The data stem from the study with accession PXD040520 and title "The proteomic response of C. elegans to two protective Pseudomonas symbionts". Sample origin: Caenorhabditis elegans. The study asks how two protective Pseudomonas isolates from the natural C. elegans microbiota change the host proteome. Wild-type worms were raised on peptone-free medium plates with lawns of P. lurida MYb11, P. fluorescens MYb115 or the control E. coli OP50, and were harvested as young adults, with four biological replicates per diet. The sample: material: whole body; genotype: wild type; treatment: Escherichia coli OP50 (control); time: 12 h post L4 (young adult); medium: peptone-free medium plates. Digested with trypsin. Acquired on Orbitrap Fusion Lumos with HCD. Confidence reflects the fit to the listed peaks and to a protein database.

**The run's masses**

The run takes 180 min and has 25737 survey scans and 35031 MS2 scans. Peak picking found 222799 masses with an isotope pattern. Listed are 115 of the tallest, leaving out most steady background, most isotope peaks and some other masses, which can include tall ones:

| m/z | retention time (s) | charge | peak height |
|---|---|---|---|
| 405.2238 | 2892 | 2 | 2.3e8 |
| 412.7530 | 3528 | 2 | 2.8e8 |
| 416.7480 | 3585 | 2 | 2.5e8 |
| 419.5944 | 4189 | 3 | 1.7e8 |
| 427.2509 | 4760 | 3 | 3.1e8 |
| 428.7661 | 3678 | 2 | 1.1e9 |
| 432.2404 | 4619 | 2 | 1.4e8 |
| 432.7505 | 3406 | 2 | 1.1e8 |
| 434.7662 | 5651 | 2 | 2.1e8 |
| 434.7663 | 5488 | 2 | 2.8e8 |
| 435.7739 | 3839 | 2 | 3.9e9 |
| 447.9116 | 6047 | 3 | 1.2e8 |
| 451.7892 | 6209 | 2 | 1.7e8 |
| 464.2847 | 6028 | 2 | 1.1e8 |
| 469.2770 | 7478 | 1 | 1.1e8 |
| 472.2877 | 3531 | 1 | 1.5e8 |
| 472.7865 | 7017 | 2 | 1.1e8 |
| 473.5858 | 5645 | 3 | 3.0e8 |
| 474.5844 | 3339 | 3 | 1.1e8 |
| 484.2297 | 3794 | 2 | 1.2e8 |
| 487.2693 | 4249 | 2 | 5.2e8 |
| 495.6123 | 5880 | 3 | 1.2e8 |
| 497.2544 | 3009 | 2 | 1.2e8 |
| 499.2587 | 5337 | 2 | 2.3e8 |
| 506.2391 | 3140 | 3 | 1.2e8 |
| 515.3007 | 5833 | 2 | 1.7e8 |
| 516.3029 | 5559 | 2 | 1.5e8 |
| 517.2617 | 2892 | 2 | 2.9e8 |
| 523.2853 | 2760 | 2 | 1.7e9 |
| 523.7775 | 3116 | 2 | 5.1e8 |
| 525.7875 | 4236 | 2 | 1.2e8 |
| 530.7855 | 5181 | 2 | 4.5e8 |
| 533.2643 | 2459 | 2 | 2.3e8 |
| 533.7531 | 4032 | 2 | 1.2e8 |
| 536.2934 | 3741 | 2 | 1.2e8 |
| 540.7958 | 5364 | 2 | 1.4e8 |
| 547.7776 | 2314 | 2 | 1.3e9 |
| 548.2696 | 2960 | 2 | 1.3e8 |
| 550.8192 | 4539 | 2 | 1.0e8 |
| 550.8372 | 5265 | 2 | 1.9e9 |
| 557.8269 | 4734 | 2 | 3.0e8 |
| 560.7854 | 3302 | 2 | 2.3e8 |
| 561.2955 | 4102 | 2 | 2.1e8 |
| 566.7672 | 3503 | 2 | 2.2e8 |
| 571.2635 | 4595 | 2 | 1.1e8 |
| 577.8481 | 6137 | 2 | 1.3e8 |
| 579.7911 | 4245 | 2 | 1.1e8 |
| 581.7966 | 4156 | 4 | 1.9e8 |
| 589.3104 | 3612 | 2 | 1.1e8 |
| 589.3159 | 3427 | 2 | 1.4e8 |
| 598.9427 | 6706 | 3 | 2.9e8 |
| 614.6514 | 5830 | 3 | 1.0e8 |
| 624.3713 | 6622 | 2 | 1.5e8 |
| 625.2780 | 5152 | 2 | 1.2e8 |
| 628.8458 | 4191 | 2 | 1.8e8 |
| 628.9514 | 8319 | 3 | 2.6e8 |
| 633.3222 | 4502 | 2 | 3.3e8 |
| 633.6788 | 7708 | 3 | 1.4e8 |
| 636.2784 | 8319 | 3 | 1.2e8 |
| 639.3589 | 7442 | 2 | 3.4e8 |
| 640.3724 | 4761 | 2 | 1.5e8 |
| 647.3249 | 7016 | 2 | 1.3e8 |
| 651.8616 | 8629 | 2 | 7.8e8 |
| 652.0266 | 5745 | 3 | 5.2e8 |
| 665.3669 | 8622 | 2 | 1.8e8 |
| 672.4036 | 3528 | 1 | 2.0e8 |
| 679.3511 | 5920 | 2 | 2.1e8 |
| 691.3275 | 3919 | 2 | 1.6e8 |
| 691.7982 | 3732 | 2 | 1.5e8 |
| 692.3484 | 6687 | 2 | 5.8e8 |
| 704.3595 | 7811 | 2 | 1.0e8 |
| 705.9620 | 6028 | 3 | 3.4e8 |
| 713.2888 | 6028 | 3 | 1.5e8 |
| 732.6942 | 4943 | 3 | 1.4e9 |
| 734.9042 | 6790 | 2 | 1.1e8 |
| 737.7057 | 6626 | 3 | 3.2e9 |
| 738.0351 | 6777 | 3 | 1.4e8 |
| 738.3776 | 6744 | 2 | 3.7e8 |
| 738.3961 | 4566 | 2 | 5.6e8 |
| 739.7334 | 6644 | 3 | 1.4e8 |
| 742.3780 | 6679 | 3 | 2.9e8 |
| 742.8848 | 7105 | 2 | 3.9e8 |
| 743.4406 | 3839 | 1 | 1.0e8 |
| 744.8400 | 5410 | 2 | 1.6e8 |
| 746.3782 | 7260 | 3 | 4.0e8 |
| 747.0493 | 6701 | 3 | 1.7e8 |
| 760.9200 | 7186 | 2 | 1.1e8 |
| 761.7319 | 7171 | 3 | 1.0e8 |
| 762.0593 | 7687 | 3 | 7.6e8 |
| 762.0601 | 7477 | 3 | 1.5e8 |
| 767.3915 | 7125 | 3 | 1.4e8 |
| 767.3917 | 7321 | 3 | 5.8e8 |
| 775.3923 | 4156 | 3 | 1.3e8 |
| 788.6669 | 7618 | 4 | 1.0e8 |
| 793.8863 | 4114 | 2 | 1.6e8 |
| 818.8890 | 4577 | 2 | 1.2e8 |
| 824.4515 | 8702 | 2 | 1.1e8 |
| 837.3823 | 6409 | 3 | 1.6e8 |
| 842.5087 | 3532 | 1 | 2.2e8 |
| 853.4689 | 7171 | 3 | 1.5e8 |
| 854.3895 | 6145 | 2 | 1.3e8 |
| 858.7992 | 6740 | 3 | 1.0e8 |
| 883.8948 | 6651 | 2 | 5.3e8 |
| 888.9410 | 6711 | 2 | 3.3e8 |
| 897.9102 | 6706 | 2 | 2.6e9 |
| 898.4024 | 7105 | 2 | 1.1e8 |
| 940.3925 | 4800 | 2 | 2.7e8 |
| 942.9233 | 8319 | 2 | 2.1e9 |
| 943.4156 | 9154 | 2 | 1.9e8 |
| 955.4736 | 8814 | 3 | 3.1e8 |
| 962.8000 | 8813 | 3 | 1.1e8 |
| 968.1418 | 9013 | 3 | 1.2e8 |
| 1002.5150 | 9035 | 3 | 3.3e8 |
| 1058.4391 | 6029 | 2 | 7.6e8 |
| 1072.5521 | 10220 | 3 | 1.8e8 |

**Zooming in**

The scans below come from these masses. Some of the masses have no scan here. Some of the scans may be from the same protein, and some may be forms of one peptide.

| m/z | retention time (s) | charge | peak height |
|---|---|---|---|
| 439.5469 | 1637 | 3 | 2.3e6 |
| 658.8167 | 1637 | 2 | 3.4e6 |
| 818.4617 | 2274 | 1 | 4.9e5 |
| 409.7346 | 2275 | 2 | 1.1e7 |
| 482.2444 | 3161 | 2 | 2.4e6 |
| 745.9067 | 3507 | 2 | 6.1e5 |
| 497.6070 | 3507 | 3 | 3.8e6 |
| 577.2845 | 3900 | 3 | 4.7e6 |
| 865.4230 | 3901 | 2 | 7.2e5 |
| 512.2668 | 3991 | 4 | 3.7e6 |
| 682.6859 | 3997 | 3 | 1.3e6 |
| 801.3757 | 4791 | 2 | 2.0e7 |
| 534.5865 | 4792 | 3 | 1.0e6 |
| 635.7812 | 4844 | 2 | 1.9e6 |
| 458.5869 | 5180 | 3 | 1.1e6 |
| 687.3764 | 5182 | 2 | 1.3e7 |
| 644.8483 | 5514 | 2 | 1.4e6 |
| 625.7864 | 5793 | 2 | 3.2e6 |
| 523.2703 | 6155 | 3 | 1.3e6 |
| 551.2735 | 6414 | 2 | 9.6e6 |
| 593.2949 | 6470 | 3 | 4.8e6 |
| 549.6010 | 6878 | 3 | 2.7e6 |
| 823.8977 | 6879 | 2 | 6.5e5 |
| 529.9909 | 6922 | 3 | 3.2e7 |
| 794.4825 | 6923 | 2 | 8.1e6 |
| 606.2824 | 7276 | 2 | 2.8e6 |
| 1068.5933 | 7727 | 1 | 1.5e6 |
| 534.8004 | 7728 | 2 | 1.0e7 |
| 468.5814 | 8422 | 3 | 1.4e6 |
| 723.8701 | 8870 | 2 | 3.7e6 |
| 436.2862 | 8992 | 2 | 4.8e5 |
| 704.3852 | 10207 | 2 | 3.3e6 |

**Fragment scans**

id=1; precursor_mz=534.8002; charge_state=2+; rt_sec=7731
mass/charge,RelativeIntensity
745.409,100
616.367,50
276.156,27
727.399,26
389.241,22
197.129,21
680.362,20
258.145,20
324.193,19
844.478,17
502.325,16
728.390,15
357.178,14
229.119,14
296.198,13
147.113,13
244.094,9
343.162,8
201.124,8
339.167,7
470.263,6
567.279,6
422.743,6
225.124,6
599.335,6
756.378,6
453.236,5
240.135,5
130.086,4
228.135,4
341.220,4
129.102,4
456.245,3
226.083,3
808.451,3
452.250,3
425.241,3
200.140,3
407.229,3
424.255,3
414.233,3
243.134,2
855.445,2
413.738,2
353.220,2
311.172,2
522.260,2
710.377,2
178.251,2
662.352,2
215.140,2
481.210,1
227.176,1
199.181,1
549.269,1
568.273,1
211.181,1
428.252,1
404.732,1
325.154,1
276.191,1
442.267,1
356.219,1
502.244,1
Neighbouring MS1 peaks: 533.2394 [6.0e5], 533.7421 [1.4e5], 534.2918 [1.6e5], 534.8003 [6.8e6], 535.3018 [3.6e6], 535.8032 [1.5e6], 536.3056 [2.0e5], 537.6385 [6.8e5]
What it could be:
#1 [-17.0265]-QLVENLIEK | firm, 99%
Peak identities:
* 745.409 = y6
* 616.367 = y5
* 276.156 = y2
* 727.399 = y6-H2O
* 389.241 = y3
* 197.129 = a2
* 680.362 = b6
* 258.145 = y2-H2O
* 324.193 = b3
* 844.478 = y7
* 502.325 = y4
* 728.390 = y6-NH3
* 357.178 = int ENL
* 229.119 = int VE
* 296.198 = a3
* 147.113 = y1
* 244.094 = int EN
* 343.162 = int VEN
* 201.124 = int VE-CO
* 339.167 = int ENL-H2O
* 470.263 = int ENLI
* 567.279 = b5
* 422.743 = y7++
* 225.124 = b2
* 599.335 = y5-NH3
* 453.236 = b4
* 130.086 = y1-NH3
* 228.135 = int NL
* 341.220 = int NLI
* 129.102 = y1-H2O
* 456.245 = int LVEN
* 226.083 = int EN-H2O
* 425.241 = a4
* 200.140 = int NL-CO
* 414.233 = y7-NH3++
* 243.134 = int IE
* 413.738 = y7-H2O++
* 662.352 = b6-H2O
* 215.140 = int IE-CO
* 227.176 = int LI
* 199.181 = int LI-CO
* 549.269 = b5-H2O
* 325.154 = int VEN-H2O
* 356.219 = int LIE

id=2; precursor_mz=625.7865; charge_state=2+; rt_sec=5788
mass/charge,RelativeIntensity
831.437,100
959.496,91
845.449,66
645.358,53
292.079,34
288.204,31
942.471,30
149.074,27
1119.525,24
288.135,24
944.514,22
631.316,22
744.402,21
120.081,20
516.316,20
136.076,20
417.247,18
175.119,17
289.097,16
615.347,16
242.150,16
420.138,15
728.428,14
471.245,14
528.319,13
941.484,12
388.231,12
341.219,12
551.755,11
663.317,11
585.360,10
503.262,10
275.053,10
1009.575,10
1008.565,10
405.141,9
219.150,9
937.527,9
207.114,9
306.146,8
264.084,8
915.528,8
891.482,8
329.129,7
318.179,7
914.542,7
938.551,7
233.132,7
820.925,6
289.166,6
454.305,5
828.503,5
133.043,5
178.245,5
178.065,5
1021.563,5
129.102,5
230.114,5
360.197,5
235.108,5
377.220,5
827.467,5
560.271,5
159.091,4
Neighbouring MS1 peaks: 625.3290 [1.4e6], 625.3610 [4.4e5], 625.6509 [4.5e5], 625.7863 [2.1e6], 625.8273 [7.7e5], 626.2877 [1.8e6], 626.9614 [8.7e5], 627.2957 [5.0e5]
What it could be:
#1 MC[+57.0215]QWEVEIR | firm, 99%
Peak identities:
* 831.437 = y6
* 959.496 = y7
* 645.358 = y5
* 292.079 = b2
* 288.204 = y2
* 942.471 = y7-NH3
* 1119.525 = y8
* 516.316 = y4
* 417.247 = y3
* 175.119 = y1
* 289.097 = int C[+57.0215]Q
* 420.138 = b3
* 471.245 = y7-H2O++
* 941.484 = y7-H2O
* 551.755 = y8-NH3++
* 264.084 = a2
* 133.043 = imm(C(cam))
* 560.271 = y8++
* 159.091 = imm(W)

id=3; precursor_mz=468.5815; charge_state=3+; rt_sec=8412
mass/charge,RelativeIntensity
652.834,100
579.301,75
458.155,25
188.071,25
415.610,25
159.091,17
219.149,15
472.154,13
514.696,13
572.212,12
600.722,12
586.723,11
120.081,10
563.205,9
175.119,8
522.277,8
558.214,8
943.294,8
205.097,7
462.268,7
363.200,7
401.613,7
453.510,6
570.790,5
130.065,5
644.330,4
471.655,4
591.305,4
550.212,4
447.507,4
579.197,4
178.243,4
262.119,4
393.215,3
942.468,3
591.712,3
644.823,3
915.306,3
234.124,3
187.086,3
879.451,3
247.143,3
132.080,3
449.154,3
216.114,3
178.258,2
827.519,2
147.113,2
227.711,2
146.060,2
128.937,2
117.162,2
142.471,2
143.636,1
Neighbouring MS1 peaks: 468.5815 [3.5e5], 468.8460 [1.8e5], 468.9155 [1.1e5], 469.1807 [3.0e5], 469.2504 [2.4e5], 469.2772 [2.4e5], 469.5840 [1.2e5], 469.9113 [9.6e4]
What it could be:
#1 VFNFLGLEVSTR with a sodium ion in place of a proton (+21.982 Da); the site is not settled | good, 90%
Peak identities:
* 652.834 = y11++
* 579.301 = y10++
* 219.149 = a2
* 120.081 = imm(F)
* 175.119 = y1
* 522.277 = y9++
* 462.268 = y4
* 363.200 = y3
* 570.790 = y10-NH3++
* 644.330 = y11-NH3++
* 262.119 = int FN
* 942.468 = b8
* 234.124 = int FN-CO
* 879.451 = y8-NH3
* 247.143 = b2

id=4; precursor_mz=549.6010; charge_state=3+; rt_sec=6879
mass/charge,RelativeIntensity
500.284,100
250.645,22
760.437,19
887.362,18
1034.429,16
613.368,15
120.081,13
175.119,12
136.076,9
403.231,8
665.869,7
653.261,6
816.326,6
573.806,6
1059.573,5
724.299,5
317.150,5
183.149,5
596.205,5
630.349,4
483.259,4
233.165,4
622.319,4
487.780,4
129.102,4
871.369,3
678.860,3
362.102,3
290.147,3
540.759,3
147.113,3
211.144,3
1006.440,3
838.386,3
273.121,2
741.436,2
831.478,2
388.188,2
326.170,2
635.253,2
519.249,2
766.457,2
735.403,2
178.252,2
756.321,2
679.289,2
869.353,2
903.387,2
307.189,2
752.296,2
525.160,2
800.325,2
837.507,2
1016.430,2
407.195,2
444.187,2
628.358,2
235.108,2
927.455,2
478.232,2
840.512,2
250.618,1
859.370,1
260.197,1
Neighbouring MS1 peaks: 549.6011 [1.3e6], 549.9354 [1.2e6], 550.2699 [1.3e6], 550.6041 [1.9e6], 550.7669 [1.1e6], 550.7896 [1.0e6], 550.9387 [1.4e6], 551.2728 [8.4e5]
What it could be:
#1 YKDMDYAFLPIDR | firm, 99%
Peak identities:
* 500.284 = y4
* 250.645 = y4++
* 760.437 = y6
* 887.362 = b7
* 1034.429 = b8
* 613.368 = y5
* 120.081 = imm(F)
* 175.119 = y1
* 136.076 = imm(Y)
* 403.231 = y3
* 653.261 = b5
* 816.326 = b6
* 183.149 = int LP-CO
* 483.259 = y4-NH3
* 362.102 = int DMD
* 290.147 = y2
* 211.144 = int LP
* 1006.440 = a8
* 273.121 = y2-NH3
* 831.478 = y7
* 326.170 = int PID
* 635.253 = b5-H2O
* 869.353 = b7-H2O
* 307.189 = y5++
* 1016.430 = b8-H2O
* 407.195 = b3
* 444.187 = b7++
* 235.108 = int YA
* 859.370 = a7

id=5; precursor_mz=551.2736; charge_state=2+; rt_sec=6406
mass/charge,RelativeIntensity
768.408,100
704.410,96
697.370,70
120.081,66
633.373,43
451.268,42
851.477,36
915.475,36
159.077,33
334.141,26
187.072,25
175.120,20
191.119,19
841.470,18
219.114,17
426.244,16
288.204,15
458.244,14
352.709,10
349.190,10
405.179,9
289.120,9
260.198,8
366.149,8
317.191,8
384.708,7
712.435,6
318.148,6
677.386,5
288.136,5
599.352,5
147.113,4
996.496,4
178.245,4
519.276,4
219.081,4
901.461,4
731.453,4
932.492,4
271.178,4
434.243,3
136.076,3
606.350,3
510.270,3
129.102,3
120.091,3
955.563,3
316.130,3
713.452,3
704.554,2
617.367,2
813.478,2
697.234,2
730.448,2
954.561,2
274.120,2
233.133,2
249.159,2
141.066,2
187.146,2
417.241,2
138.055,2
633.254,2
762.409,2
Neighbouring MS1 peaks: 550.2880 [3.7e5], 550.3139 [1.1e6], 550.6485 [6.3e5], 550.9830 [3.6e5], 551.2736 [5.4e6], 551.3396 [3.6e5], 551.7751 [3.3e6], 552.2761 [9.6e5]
What it could be:
#1 DAFAM[+15.9949]VYLR | firm, 99%
Peak identities:
* 768.408 = y6
* 704.410 = y6-CH4SO
* 697.370 = y5
* 120.081 = imm(F)
* 633.373 = y5-CH4SO
* 451.268 = y3
* 851.477 = y7-CH4SO
* 915.475 = y7
* 159.077 = a2
* 334.141 = b3
* 187.072 = b2
* 175.120 = y1
* 191.119 = int AF-CO
* 219.114 = int AF
* 426.244 = y7-CH4SO++
* 288.204 = y2
* 458.244 = y7++
* 352.709 = y6-CH4SO++
* 349.190 = y5++
* 405.179 = b4
* 366.149 = int FAM[+15.9949]
* 317.191 = y5-CH4SO++
* 384.708 = y6++
* 318.148 = int AM[+15.9949]V
* 519.276 = precursor-CH4SO++
* 219.081 = int AM[+15.9949]
* 271.178 = y2-NH3
* 434.243 = y3-NH3
* 136.076 = imm(Y)
* 316.130 = b3-H2O

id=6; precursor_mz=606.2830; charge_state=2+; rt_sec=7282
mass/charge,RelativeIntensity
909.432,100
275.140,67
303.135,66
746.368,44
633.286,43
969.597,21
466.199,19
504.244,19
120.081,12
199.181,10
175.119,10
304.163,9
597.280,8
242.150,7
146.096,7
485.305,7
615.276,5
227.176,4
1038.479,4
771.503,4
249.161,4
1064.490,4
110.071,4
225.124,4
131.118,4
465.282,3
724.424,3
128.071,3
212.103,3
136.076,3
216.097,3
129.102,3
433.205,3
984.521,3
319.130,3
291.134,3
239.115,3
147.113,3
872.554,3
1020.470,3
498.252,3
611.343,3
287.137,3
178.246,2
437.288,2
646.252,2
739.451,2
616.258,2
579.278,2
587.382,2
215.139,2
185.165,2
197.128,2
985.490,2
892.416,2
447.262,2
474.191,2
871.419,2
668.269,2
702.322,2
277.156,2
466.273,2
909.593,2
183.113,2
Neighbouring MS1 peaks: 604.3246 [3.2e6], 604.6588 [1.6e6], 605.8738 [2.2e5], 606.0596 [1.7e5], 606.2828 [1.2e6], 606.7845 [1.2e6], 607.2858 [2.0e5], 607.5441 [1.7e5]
What it could be:
#1 [+26.0157]-FEYIEAEER | good, 85%
Peak identities:
* 909.432 = y7
* 275.140 = a2
* 303.135 = b2
* 746.368 = y6
* 633.286 = y5
* 466.199 = b3
* 504.244 = y4
* 120.081 = imm(F)
* 175.119 = y1
* 304.163 = y2
* 597.280 = precursor-H2O++
* 146.096 = a1
* 615.276 = y5-H2O
* 1038.479 = y8
* 249.161 = int YI-CO
* 136.076 = imm(Y)
* 433.205 = y3
* 1020.470 = y8-H2O
* 287.137 = y2-NH3
* 616.258 = y5-NH3
* 579.278 = b4
* 892.416 = y7-NH3
* 277.156 = int YI

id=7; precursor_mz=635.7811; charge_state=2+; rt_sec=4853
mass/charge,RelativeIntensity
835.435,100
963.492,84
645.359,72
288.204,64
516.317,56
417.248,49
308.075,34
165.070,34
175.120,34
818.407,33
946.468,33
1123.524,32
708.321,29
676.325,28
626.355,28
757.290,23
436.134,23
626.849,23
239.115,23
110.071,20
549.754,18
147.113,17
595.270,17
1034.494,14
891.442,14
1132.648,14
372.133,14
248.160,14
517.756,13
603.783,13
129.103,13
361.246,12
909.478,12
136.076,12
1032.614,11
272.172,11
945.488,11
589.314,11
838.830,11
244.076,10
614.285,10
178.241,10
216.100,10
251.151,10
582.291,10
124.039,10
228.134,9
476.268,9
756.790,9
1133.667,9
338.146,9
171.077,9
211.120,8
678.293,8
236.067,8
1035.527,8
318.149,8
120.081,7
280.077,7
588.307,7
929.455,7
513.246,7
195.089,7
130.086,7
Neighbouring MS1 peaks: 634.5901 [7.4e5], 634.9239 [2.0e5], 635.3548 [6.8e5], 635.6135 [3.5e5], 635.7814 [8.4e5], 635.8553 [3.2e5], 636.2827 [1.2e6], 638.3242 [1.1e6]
Compared with scan 2, the neutral mass is about 19.99 Da heavier. The peaks in common include that scan's y1, y2, y3, y4 and y5.
What it could be:
#1 M[+15.9949]C[+57.0215]QW[+3.9949]EVEIR | good, 90%
Peak identities:
* 835.435 = y6
* 963.492 = y7
* 645.359 = y5
* 288.204 = y2
* 516.317 = y4
* 417.248 = y3
* 308.075 = b2
* 175.120 = y1
* 818.407 = y6-NH3
* 946.468 = y7-NH3
* 1123.524 = y8
* 436.134 = b3
* 372.133 = b3-CH4SO
* 603.783 = precursor-CH4SO++
* 945.488 = y7-H2O
* 244.076 = b2-CH4SO
* 280.077 = a2

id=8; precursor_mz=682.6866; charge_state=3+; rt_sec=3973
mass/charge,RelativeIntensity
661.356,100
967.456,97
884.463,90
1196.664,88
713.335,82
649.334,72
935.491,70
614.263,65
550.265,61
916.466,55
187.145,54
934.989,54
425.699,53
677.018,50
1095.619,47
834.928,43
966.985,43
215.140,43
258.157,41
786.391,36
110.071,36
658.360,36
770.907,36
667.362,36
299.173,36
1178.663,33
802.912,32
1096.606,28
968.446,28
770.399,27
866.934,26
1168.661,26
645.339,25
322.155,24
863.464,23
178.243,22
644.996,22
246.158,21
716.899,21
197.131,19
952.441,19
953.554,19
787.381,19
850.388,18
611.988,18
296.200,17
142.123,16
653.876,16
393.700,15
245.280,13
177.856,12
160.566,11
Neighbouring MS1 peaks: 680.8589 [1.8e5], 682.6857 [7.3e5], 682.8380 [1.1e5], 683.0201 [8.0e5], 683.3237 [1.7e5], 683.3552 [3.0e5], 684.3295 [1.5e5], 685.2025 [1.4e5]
What it could be:
#1 LTVEARPSVAATHVYEM[+15.9949]R | firm, 99%
Peak identities:
* 661.356 = precursor-CH4SO+++
* 884.463 = y16-CH4SO++
* 1196.664 = b12
* 713.335 = y5
* 649.334 = y5-CH4SO
* 935.491 = y17-CH4SO++ iso1
* 614.263 = y4
* 550.265 = y4-CH4SO
* 916.466 = y16++
* 187.145 = a2
* 934.989 = y17-CH4SO++
* 425.699 = y6++
* 677.018 = precursor-NH3+++
* 1095.619 = b11
* 834.928 = y15-CH4SO++
* 966.985 = y17++
* 215.140 = b2
* 258.157 = y2-CH4SO
* 786.391 = y6-CH4SO
* 110.071 = imm(H)
* 658.360 = b13-H2O++
* 667.362 = b13++
* 1178.663 = b12-H2O
* 866.934 = y15++
* 322.155 = y2
* 644.996 = y17+++
* 716.899 = b14++
* 197.131 = b2-H2O
* 953.554 = b9
* 850.388 = y6
* 296.200 = b3-H2O
* 393.700 = y6-CH4SO++

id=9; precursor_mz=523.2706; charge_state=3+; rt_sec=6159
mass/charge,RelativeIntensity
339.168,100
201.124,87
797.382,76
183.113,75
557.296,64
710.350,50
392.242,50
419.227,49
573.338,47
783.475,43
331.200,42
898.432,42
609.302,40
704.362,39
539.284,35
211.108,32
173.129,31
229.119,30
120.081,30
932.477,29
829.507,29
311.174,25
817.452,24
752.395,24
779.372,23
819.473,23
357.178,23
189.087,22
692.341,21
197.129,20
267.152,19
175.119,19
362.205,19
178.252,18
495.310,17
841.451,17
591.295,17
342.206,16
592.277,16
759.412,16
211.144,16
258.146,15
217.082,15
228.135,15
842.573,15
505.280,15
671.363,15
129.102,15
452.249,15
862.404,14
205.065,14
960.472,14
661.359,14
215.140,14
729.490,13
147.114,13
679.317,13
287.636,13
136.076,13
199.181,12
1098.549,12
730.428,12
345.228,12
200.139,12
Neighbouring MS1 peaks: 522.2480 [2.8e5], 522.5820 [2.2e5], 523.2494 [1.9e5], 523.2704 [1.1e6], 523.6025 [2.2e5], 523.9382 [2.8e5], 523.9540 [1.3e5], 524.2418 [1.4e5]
What it could be:
#1 EVQLSLTSTW[+3.9949]GSQK | good, 90%
Peak identities:
* 339.168 = b3-H2O
* 201.124 = a2
* 797.382 = y7
* 557.296 = b5
* 710.350 = y6
* 419.227 = y4
* 898.432 = y8
* 609.302 = y5
* 539.284 = b5-H2O
* 211.108 = b2-H2O
* 229.119 = b2
* 779.372 = y7-H2O
* 357.178 = b3
* 189.087 = int TS
* 692.341 = y6-H2O
* 197.129 = int LT-H2O
* 362.205 = y3
* 591.295 = y5-H2O
* 592.277 = y5-NH3
* 258.146 = y2-NH3
* 228.135 = int VQ
* 129.102 = y1-H2O
* 452.249 = b4-H2O
* 215.140 = int LT
* 147.114 = y1
* 1098.549 = y10
* 200.139 = int VQ-CO

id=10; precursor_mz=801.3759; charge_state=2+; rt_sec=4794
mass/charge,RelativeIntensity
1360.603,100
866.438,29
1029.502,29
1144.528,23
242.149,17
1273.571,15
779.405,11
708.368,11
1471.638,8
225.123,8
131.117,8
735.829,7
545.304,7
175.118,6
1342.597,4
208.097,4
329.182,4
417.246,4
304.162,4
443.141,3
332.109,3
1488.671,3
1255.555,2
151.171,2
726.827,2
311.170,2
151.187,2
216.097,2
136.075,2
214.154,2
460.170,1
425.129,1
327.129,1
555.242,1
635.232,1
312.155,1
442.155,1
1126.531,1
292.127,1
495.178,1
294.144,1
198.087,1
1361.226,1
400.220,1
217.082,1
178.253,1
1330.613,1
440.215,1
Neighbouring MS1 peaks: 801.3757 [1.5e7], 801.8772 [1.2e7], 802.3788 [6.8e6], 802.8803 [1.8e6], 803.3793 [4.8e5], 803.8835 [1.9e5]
What it could be:
#1 IQSEDYSAYQIER | firm, 99%
Peak identities:
* 1360.603 = y11
* 866.438 = y7
* 1029.502 = y8
* 1144.528 = y9
* 242.149 = b2
* 1273.571 = y10
* 779.405 = y6
* 708.368 = y5
* 1471.638 = y12-NH3
* 225.123 = b2-NH3
* 735.829 = y12-H2O++
* 545.304 = y4
* 175.118 = y1
* 1342.597 = y11-H2O
* 329.182 = b3
* 417.246 = y3
* 304.162 = y2
* 332.109 = int SED
* 1488.671 = y12
* 1255.555 = y10-H2O
* 311.170 = b3-H2O
* 216.097 = int QS
* 136.075 = imm(Y)
* 214.154 = a2
* 460.170 = int QSED
* 555.242 = b5-H2O
* 312.155 = b3-NH3
* 292.127 = int YQ
* 198.087 = int QS-H2O
* 400.220 = y3-NH3
* 217.082 = int SE
* 440.215 = b4-H2O

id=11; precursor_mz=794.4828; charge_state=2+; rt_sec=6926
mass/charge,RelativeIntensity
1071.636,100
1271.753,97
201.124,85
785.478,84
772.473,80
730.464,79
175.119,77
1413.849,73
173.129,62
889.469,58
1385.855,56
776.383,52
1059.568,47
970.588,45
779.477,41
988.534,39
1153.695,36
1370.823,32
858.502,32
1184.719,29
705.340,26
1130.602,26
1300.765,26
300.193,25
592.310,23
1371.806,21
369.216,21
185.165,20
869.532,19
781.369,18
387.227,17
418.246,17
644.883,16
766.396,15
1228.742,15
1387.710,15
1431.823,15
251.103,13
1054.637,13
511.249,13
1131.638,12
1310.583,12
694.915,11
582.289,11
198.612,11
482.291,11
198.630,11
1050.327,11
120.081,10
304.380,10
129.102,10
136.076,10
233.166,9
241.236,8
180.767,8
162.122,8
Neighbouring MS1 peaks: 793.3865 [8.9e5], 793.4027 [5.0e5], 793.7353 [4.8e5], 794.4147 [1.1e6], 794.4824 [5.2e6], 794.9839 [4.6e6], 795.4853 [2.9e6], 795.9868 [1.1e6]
What it could be:
#1 SIVSLTTRPVVFLR | firm, 99%
Peak identities:
* 1071.636 = y9-NH3
* 1271.753 = y11-NH3
* 201.124 = b2
* 785.478 = precursor-H2O++
* 730.464 = y6
* 175.119 = y1
* 1413.849 = b13
* 173.129 = a2
* 1385.855 = a13
* 970.588 = y8-NH3
* 1153.695 = b11
* 1370.823 = y12-NH3
* 858.502 = b8
* 1184.719 = y10-NH3
* 1300.765 = b12
* 300.193 = b3
* 369.216 = b4-H2O
* 869.532 = y7-NH3
* 387.227 = b4
* 418.246 = y3-NH3
* 644.883 = y11++
* 1054.637 = b10
* 482.291 = b5-H2O
* 120.081 = imm(F)

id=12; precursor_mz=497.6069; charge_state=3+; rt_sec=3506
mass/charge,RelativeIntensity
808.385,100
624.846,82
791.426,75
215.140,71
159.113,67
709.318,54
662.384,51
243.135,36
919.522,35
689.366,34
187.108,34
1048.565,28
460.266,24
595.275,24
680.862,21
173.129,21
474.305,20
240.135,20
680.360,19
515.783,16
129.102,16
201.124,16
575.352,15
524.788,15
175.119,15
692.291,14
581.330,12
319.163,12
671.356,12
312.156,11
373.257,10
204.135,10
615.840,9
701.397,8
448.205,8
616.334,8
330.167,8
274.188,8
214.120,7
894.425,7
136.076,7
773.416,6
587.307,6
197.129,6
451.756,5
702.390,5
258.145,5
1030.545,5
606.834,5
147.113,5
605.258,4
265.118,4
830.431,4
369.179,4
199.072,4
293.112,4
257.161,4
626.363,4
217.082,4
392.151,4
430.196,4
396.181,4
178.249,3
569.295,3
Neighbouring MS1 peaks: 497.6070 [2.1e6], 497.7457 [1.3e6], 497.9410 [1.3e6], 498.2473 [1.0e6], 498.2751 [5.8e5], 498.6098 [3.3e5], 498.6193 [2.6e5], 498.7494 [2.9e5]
What it could be:
#1 LESIEKESTTVVR | tentative, 50%
#2 LESLEKESTTVVR | tentative, 50%
Peak identities for the first candidate:
* 624.846 = y11++
* 791.426 = y7
* 215.140 = a2
* 662.384 = y6
* 243.135 = b2
* 919.522 = y8
* 689.366 = y12++
* 1048.565 = y9
* 460.266 = y8++
* 680.862 = y12-H2O++ iso1
* 173.129 = int SI-CO
* 474.305 = y4
* 240.135 = int EK-H2O
* 680.360 = y12-H2O++
* 515.783 = y9-H2O++
* 201.124 = int SI
* 575.352 = y5
* 524.788 = y9++
* 175.119 = y1
* 581.330 = y10++
* 312.156 = b3-H2O
* 373.257 = y3
* 615.840 = y11-H2O++
* 616.334 = y11-NH3++
* 330.167 = b3
* 274.188 = y2
* 773.416 = y7-H2O
* 451.756 = y8-NH3++
* 258.145 = int EK
* 199.072 = int ES-H2O
* 257.161 = y2-NH3
* 217.082 = int ES

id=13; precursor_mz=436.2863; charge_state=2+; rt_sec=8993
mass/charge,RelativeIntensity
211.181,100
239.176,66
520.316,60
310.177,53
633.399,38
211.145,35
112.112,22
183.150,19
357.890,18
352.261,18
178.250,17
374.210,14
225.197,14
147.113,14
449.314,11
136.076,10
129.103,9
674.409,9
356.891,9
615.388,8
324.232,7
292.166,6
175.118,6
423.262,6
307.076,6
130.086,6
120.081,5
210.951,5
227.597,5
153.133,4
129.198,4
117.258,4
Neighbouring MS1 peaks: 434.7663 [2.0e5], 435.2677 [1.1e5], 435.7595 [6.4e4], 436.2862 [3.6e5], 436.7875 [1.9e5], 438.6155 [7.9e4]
What it could be:
#1 [+26.0157]-VLLPIYK | good, 85%
Peak identities:
* 211.181 = a2
* 239.176 = b2
* 520.316 = y4
* 310.177 = y2
* 633.399 = y5
* 211.145 = int LP
* 183.150 = int LP-CO
* 352.261 = b3
* 374.210 = int PIY
* 147.113 = y1
* 449.314 = b4
* 136.076 = imm(Y)
* 129.103 = y1-H2O
* 324.232 = int LLP
* 292.166 = y2-H2O
* 423.262 = y3
* 130.086 = y1-NH3

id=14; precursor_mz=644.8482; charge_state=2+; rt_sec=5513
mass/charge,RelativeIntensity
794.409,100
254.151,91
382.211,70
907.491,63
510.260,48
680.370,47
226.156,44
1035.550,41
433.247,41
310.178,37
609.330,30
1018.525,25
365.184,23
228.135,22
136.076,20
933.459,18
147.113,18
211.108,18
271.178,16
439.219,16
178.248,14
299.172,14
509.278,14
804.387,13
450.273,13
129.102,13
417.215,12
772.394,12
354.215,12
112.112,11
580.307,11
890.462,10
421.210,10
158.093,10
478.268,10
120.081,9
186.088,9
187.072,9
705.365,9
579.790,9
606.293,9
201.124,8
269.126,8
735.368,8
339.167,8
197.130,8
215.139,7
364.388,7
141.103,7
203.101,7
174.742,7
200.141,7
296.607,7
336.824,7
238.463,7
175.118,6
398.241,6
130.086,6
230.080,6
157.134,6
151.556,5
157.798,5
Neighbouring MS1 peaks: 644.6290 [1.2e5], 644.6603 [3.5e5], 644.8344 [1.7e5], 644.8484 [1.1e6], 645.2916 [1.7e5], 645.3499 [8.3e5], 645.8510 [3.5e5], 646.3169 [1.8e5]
What it could be:
#1 [+26.0157]-LNQINAVAEYK | fair, 70%
Peak identities:
* 794.409 = y7
* 254.151 = b2
* 382.211 = b3
* 907.491 = y8
* 510.260 = y4
* 680.370 = b6
* 226.156 = a2
* 1035.550 = y9
* 310.178 = y2
* 609.330 = b5
* 1018.525 = y9-NH3
* 365.184 = b3-NH3
* 228.135 = int IN
* 136.076 = imm(Y)
* 147.113 = y1
* 439.219 = y3
* 299.172 = int INA
* 509.278 = y9-H2O++
* 129.102 = y1-H2O
* 354.215 = a3
* 112.112 = a1
* 890.462 = y8-NH3
* 421.210 = y3-H2O
* 158.093 = int NA-CO
* 478.268 = b4-NH3
* 186.088 = int NA
* 200.141 = int IN-CO
* 398.241 = int INAV
* 130.086 = y1-NH3

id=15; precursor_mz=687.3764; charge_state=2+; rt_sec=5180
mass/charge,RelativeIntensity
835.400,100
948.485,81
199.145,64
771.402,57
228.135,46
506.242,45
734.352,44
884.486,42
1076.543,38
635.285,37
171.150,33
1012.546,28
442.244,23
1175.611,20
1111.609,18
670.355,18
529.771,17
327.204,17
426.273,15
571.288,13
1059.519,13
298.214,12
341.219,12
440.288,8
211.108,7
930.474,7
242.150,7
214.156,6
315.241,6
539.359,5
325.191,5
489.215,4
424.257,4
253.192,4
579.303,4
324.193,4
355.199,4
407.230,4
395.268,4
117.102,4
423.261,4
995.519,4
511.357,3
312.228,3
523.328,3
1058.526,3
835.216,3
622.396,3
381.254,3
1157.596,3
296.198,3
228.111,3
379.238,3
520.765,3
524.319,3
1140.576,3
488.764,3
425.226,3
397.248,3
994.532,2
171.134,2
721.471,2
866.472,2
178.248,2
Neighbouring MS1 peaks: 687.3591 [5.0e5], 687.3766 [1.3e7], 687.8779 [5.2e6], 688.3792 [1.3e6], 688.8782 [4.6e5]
What it could be:
#1 VVVQLTVEPM[+15.9949]SR | firm, 99%
Peak identities:
* 835.400 = y7
* 948.485 = y8
* 199.145 = b2
* 771.402 = y7-CH4SO
* 228.135 = int VQ
* 506.242 = y4
* 734.352 = y6
* 884.486 = y8-CH4SO
* 1076.543 = y9
* 635.285 = y5
* 171.150 = a2
* 1012.546 = y9-CH4SO
* 442.244 = y4-CH4SO
* 1175.611 = y10
* 1111.609 = y10-CH4SO
* 670.355 = y6-CH4SO
* 529.771 = y9-H2O++
* 327.204 = int VVQ
* 426.273 = b4
* 571.288 = y5-CH4SO
* 1059.519 = y9-NH3
* 298.214 = b3
* 341.219 = int VQL
* 440.288 = int VVQL
* 930.474 = y8-H2O
* 242.150 = int QL
* 214.156 = int QL-CO
* 539.359 = b5
* 489.215 = y4-NH3
* 579.303 = y10-H2O++
* 1058.526 = y9-H2O
* 622.396 = b6-H2O
* 1157.596 = y10-H2O

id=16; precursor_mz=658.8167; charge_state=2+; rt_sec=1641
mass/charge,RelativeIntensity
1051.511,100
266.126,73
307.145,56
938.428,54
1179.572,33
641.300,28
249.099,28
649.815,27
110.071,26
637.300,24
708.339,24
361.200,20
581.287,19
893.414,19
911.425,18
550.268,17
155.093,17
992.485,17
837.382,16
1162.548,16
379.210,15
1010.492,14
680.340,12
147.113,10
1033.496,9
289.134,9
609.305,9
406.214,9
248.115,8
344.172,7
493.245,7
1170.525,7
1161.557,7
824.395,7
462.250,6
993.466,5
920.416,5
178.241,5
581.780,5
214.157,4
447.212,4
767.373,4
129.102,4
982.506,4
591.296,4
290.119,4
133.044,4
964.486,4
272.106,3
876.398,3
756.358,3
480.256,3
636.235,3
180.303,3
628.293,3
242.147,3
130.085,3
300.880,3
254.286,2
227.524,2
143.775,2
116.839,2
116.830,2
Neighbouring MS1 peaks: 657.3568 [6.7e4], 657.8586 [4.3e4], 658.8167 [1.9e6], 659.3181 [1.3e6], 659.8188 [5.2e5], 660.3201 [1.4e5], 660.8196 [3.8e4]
What it could be:
#1 HQLTEASGSVC[+57.0215]K | firm, 99%
Peak identities:
* 1051.511 = y10
* 266.126 = b2
* 307.145 = y2
* 938.428 = y9
* 1179.572 = y11
* 249.099 = b2-NH3
* 649.815 = precursor-H2O++
* 110.071 = imm(H)
* 637.300 = y6
* 708.339 = y7
* 361.200 = b3-H2O
* 581.287 = y11-H2O++
* 893.414 = b9-H2O
* 911.425 = b9
* 550.268 = y5
* 992.485 = b10-H2O
* 837.382 = y8
* 1162.548 = y11-NH3
* 379.210 = b3
* 1010.492 = b10
* 680.340 = b6
* 147.113 = y1
* 1033.496 = y10-H2O
* 289.134 = y2-H2O
* 609.305 = b5
* 406.214 = y3
* 248.115 = b2-H2O
* 493.245 = y4
* 1170.525 = b11
* 1161.557 = y11-H2O
* 824.395 = b8
* 462.250 = b4-H2O
* 993.466 = b10-NH3
* 920.416 = y9-H2O
* 581.780 = y11-NH3++
* 447.212 = b9-H2O++
* 767.373 = b7
* 129.102 = y1-H2O
* 591.296 = b5-H2O
* 290.119 = y2-NH3
* 133.044 = imm(C(cam))
* 480.256 = b4
* 130.085 = y1-NH3

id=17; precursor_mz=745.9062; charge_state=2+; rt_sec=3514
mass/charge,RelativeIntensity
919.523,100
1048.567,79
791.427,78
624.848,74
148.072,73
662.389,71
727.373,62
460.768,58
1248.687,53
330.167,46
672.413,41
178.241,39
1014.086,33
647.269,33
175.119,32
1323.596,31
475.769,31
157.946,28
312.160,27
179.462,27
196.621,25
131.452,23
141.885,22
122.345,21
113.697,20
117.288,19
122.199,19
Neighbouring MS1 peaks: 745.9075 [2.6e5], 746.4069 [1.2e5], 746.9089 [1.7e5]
What it could be:
#1 LESIEKESTTVVR | tentative, 50%
#2 LESLEKESTTVVR | tentative, 50%
Peak identities for the first candidate:
* 919.523 = y8
* 1048.567 = y9
* 791.427 = y7
* 624.848 = y11++
* 662.389 = y6
* 1248.687 = y11
* 330.167 = b3
* 175.119 = y1
* 312.160 = b3-H2O

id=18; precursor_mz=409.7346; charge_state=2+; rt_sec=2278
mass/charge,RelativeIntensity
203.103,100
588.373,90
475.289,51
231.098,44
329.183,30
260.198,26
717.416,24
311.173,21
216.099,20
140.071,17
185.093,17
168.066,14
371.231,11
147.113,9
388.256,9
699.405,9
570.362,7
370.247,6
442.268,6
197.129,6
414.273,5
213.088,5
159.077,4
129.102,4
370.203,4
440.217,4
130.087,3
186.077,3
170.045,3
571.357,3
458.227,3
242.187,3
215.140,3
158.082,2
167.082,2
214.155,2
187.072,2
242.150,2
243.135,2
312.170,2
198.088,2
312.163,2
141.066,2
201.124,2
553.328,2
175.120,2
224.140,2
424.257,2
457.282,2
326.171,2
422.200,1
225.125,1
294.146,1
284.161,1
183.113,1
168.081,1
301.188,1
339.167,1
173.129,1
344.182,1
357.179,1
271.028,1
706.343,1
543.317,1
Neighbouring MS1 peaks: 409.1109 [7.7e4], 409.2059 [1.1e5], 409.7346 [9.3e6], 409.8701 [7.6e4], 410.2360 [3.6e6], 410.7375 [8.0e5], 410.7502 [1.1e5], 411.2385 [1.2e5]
What it could be:
#1 TELSQIK | firm, 99%
Peak identities:
* 203.103 = a2
* 588.373 = y5
* 475.289 = y4
* 231.098 = b2
* 329.183 = int LSQ
* 260.198 = y2
* 717.416 = y6
* 311.173 = int LSQ-H2O
* 216.099 = int SQ
* 371.231 = y3-NH3
* 147.113 = y1
* 388.256 = y3
* 699.405 = y6-H2O
* 570.362 = y5-H2O
* 370.247 = y3-H2O
* 442.268 = int LSQI
* 213.088 = b2-H2O
* 129.102 = y1-H2O
* 130.087 = y1-NH3
* 458.227 = int ELSQ
* 242.187 = y2-H2O
* 215.140 = int EL-CO
* 214.155 = int QI-CO
* 242.150 = int QI
* 243.135 = int EL
* 198.088 = int SQ-H2O
* 201.124 = int LS
* 457.282 = y4-H2O
* 326.171 = b3-H2O
* 225.125 = int EL-H2O
* 183.113 = int LS-H2O
* 173.129 = int LS-CO
* 344.182 = b3

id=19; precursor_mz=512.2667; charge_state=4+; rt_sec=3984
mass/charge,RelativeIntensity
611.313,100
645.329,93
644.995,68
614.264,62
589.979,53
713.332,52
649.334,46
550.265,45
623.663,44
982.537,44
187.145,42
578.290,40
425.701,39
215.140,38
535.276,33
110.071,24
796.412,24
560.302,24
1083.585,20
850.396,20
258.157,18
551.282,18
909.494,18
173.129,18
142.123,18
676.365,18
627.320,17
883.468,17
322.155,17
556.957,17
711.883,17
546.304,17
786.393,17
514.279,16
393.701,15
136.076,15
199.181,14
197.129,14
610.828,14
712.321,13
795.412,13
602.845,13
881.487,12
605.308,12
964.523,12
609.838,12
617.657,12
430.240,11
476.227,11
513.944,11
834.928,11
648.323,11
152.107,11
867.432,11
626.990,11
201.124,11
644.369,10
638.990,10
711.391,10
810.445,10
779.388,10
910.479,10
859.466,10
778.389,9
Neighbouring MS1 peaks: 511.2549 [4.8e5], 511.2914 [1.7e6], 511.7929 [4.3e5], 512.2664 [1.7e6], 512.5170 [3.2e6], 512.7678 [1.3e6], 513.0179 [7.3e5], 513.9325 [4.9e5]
The same neutral mass as scan 8, at another charge and at about the same time. Recurring here: that scan's b2, y2, y4, y5, y6, y6++ and y17+++.
What it could be:
#1 LTVEARPSVAATHVYEM[+15.9949]R | firm, 99%
Peak identities:
* 611.313 = y16+++
* 645.329 = y17+++ iso1
* 644.995 = y17+++
* 614.264 = y4
* 713.332 = y5
* 649.334 = y5-CH4SO
* 550.265 = y4-CH4SO
* 187.145 = a2
* 578.290 = y15+++
* 425.701 = y6++
* 215.140 = b2
* 535.276 = y14+++
* 110.071 = imm(H)
* 850.396 = y6
* 258.157 = y2-CH4SO
* 322.155 = y2
* 786.393 = y6-CH4SO
* 393.701 = y6-CH4SO++
* 136.076 = imm(Y)
* 197.129 = b2-H2O
* 476.227 = y7++

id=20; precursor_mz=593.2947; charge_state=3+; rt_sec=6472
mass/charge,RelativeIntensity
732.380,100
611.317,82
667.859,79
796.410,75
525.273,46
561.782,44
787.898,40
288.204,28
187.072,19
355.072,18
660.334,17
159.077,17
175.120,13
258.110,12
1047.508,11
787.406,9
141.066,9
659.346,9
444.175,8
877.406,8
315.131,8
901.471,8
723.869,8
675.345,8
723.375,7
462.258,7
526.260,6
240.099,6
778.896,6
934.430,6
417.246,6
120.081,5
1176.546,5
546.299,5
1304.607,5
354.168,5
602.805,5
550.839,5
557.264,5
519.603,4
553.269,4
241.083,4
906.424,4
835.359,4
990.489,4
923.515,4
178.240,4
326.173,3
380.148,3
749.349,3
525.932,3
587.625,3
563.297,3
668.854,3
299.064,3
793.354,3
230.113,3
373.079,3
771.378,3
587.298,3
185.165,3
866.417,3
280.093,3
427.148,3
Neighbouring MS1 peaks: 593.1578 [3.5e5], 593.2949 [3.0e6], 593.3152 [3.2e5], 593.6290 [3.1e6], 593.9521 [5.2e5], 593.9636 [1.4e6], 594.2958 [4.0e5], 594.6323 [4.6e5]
What it could be: no confident match

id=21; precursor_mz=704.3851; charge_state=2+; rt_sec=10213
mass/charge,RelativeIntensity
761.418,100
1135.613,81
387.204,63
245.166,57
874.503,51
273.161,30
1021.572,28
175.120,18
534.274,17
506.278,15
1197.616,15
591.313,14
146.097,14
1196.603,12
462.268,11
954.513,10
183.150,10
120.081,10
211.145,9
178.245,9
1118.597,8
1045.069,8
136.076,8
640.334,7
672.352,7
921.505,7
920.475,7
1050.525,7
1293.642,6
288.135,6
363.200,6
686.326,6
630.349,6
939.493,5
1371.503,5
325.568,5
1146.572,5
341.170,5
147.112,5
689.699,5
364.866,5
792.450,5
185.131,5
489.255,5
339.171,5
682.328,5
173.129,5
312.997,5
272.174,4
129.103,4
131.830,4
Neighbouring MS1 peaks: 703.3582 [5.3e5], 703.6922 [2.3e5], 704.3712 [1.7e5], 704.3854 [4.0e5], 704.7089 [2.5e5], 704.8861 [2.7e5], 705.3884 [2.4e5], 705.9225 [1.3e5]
Compared with scan 3, the neutral mass is about 4.03 Da heavier. Recurring here: scan 3's y1, y3 and y4.
What it could be:
#1 [+26.0157]-VFNFLGLEVSTR | fair, 80%
Peak identities:
* 761.418 = y7
* 1135.613 = y10
* 387.204 = b3
* 245.166 = a2
* 874.503 = y8
* 273.161 = b2
* 1021.572 = y9
* 175.120 = y1
* 534.274 = b4
* 506.278 = a4
* 591.313 = y5
* 462.268 = y4
* 120.081 = imm(F)
* 1118.597 = y10-NH3
* 363.200 = y3

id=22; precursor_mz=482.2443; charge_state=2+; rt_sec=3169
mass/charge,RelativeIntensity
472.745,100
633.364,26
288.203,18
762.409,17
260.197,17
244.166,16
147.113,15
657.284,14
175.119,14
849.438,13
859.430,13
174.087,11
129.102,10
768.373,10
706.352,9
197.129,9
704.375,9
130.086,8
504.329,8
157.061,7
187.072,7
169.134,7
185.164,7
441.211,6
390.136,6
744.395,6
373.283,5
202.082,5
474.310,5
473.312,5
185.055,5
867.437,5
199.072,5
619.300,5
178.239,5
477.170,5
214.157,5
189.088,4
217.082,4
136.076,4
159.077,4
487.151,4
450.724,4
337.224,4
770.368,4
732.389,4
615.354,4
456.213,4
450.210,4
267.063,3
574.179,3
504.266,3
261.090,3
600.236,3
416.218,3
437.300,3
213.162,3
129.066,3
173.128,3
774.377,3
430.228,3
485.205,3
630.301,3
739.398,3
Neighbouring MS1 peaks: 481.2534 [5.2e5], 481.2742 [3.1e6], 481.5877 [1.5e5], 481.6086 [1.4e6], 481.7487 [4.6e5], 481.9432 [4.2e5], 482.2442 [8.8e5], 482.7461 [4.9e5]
What it could be:
#1 NSEEMIIK | firm, 99%
Peak identities:
* 633.364 = y5
* 762.409 = y6
* 260.197 = y2
* 147.113 = y1
* 849.438 = y7
* 174.087 = a2
* 129.102 = y1-H2O
* 130.086 = y1-NH3
* 390.136 = int EEM
* 744.395 = y6-H2O
* 373.283 = y3
* 202.082 = b2
* 185.055 = b2-NH3
* 615.354 = y5-H2O
* 574.179 = b5-NH3
* 416.218 = y7-H2O++

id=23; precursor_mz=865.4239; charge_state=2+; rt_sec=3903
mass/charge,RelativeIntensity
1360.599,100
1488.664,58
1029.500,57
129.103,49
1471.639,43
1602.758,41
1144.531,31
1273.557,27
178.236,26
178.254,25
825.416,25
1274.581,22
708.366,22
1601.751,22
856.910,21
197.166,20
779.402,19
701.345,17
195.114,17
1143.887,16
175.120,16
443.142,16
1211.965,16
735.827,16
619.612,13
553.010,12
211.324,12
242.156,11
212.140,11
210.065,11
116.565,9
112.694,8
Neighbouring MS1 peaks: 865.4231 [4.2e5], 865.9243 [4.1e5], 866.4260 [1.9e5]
Compared with scan 10, this peptide measures about 128.10 Da heavier. Recurring here: scan 10's y1, y5, y6, y8, y9, y10, y11 and y12.
What it could be:
#1 KIQSEDYSAYQIER | firm, 99%
Peak identities:
* 1360.599 = y11
* 1488.664 = y12
* 1029.500 = y8
* 1471.639 = y12-NH3
* 1602.758 = y13 iso1
* 1144.531 = y9
* 1273.557 = y10
* 708.366 = y5
* 1601.751 = y13
* 856.910 = precursor-NH3++
* 779.402 = y6
* 701.345 = b6
* 175.120 = y1
* 735.827 = y12-H2O++

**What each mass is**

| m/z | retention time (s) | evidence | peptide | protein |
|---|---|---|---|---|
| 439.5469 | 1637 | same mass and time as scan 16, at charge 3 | HQLTEASGSVC[+57.0215]K | vit-2 |
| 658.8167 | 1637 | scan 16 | HQLTEASGSVC[+57.0215]K | vit-2 |
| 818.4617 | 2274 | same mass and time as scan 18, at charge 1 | TELSQIK | vit-2 (or a close relative) |
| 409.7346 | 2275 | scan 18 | TELSQIK | vit-2 (or a close relative) |
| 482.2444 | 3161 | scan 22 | NSEEMIIK | vit-2 (or a close relative) |
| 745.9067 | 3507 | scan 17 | LESIEKESTTVVR (I or L uncertain) | vit-2 (or a close relative) |
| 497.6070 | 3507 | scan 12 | LESIEKESTTVVR (I or L uncertain) | vit-2 (or a close relative) |
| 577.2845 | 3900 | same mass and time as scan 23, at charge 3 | KIQSEDYSAYQIER | vit-2 |
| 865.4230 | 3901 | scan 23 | KIQSEDYSAYQIER | vit-2 |
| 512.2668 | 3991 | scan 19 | LTVEARPSVAATHVYEM[+15.9949]R | vit-2 (or a close relative) |
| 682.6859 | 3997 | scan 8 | LTVEARPSVAATHVYEM[+15.9949]R | vit-2 (or a close relative) |
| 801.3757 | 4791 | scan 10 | IQSEDYSAYQIER | vit-2 |
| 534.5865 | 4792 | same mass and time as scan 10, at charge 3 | IQSEDYSAYQIER | vit-2 |
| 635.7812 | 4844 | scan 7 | M[+15.9949]C[+57.0215]QW[+3.9949]EVEIR | vit-2 (or a close relative) |
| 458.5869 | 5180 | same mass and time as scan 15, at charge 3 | VVVQLTVEPM[+15.9949]SR | vit-2 (or a close relative) |
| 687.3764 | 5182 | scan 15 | VVVQLTVEPM[+15.9949]SR | vit-2 (or a close relative) |
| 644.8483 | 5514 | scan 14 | [+26.0157]-LNQINAVAEYK (uncertain) | vit-2 (or a close relative), if the peptide is right |
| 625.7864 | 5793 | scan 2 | MC[+57.0215]QWEVEIR | vit-2 (or a close relative) |
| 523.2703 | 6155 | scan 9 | EVQLSLTSTW[+3.9949]GSQK | vit-2 (or a close relative) |
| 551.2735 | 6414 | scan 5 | DAFAM[+15.9949]VYLR | vit-2 (or a close relative) |
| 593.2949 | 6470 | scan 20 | unknown | - |
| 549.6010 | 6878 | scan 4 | YKDMDYAFLPIDR | vit-2 |
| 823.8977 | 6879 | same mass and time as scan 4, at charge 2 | YKDMDYAFLPIDR | vit-2 |
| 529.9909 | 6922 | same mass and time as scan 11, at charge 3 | SIVSLTTRPVVFLR | vit-2 |
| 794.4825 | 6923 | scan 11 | SIVSLTTRPVVFLR | vit-2 |
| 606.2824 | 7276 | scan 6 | [+26.0157]-FEYIEAEER | vit-2 (or a close relative) |
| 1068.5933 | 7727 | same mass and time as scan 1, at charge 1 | [-17.0265]-QLVENLIEK | vit-2 |
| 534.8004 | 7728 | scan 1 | [-17.0265]-QLVENLIEK | vit-2 |
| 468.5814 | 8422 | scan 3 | VFNFLGLEVSTR + a sodium ion in place of a proton (+21.982 Da) (site open) | vit-2 (or a close relative) |
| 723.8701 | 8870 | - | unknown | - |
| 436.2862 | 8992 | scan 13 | [+26.0157]-VLLPIYK | vit-2 (or a close relative) |
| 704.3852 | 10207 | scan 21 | [+26.0157]-VFNFLGLEVSTR (uncertain) | vit-2 (or a close relative), if the peptide is right |

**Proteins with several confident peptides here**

- Scans 1, 2, 3, 4, 5, 6, 7, 8, 9, 10, 11, 12, 13, 15, 16, 17, 18, 19, 22 and 23: 17 peptides of Vitellogenin-2 (vit-2, P05690). These scans cover residues 562-568, 724-736, 767-797, 869-886, 934-947, 954-962, 979-990, 1034-1040, 1106-1114, 1152-1165, 1253-1264, 1300-1311, 1356-1363 and 1388-1401 of its 1613 residues. 11 of the peptides could also come from a close relative. Scans 14 and 21 may belong here too.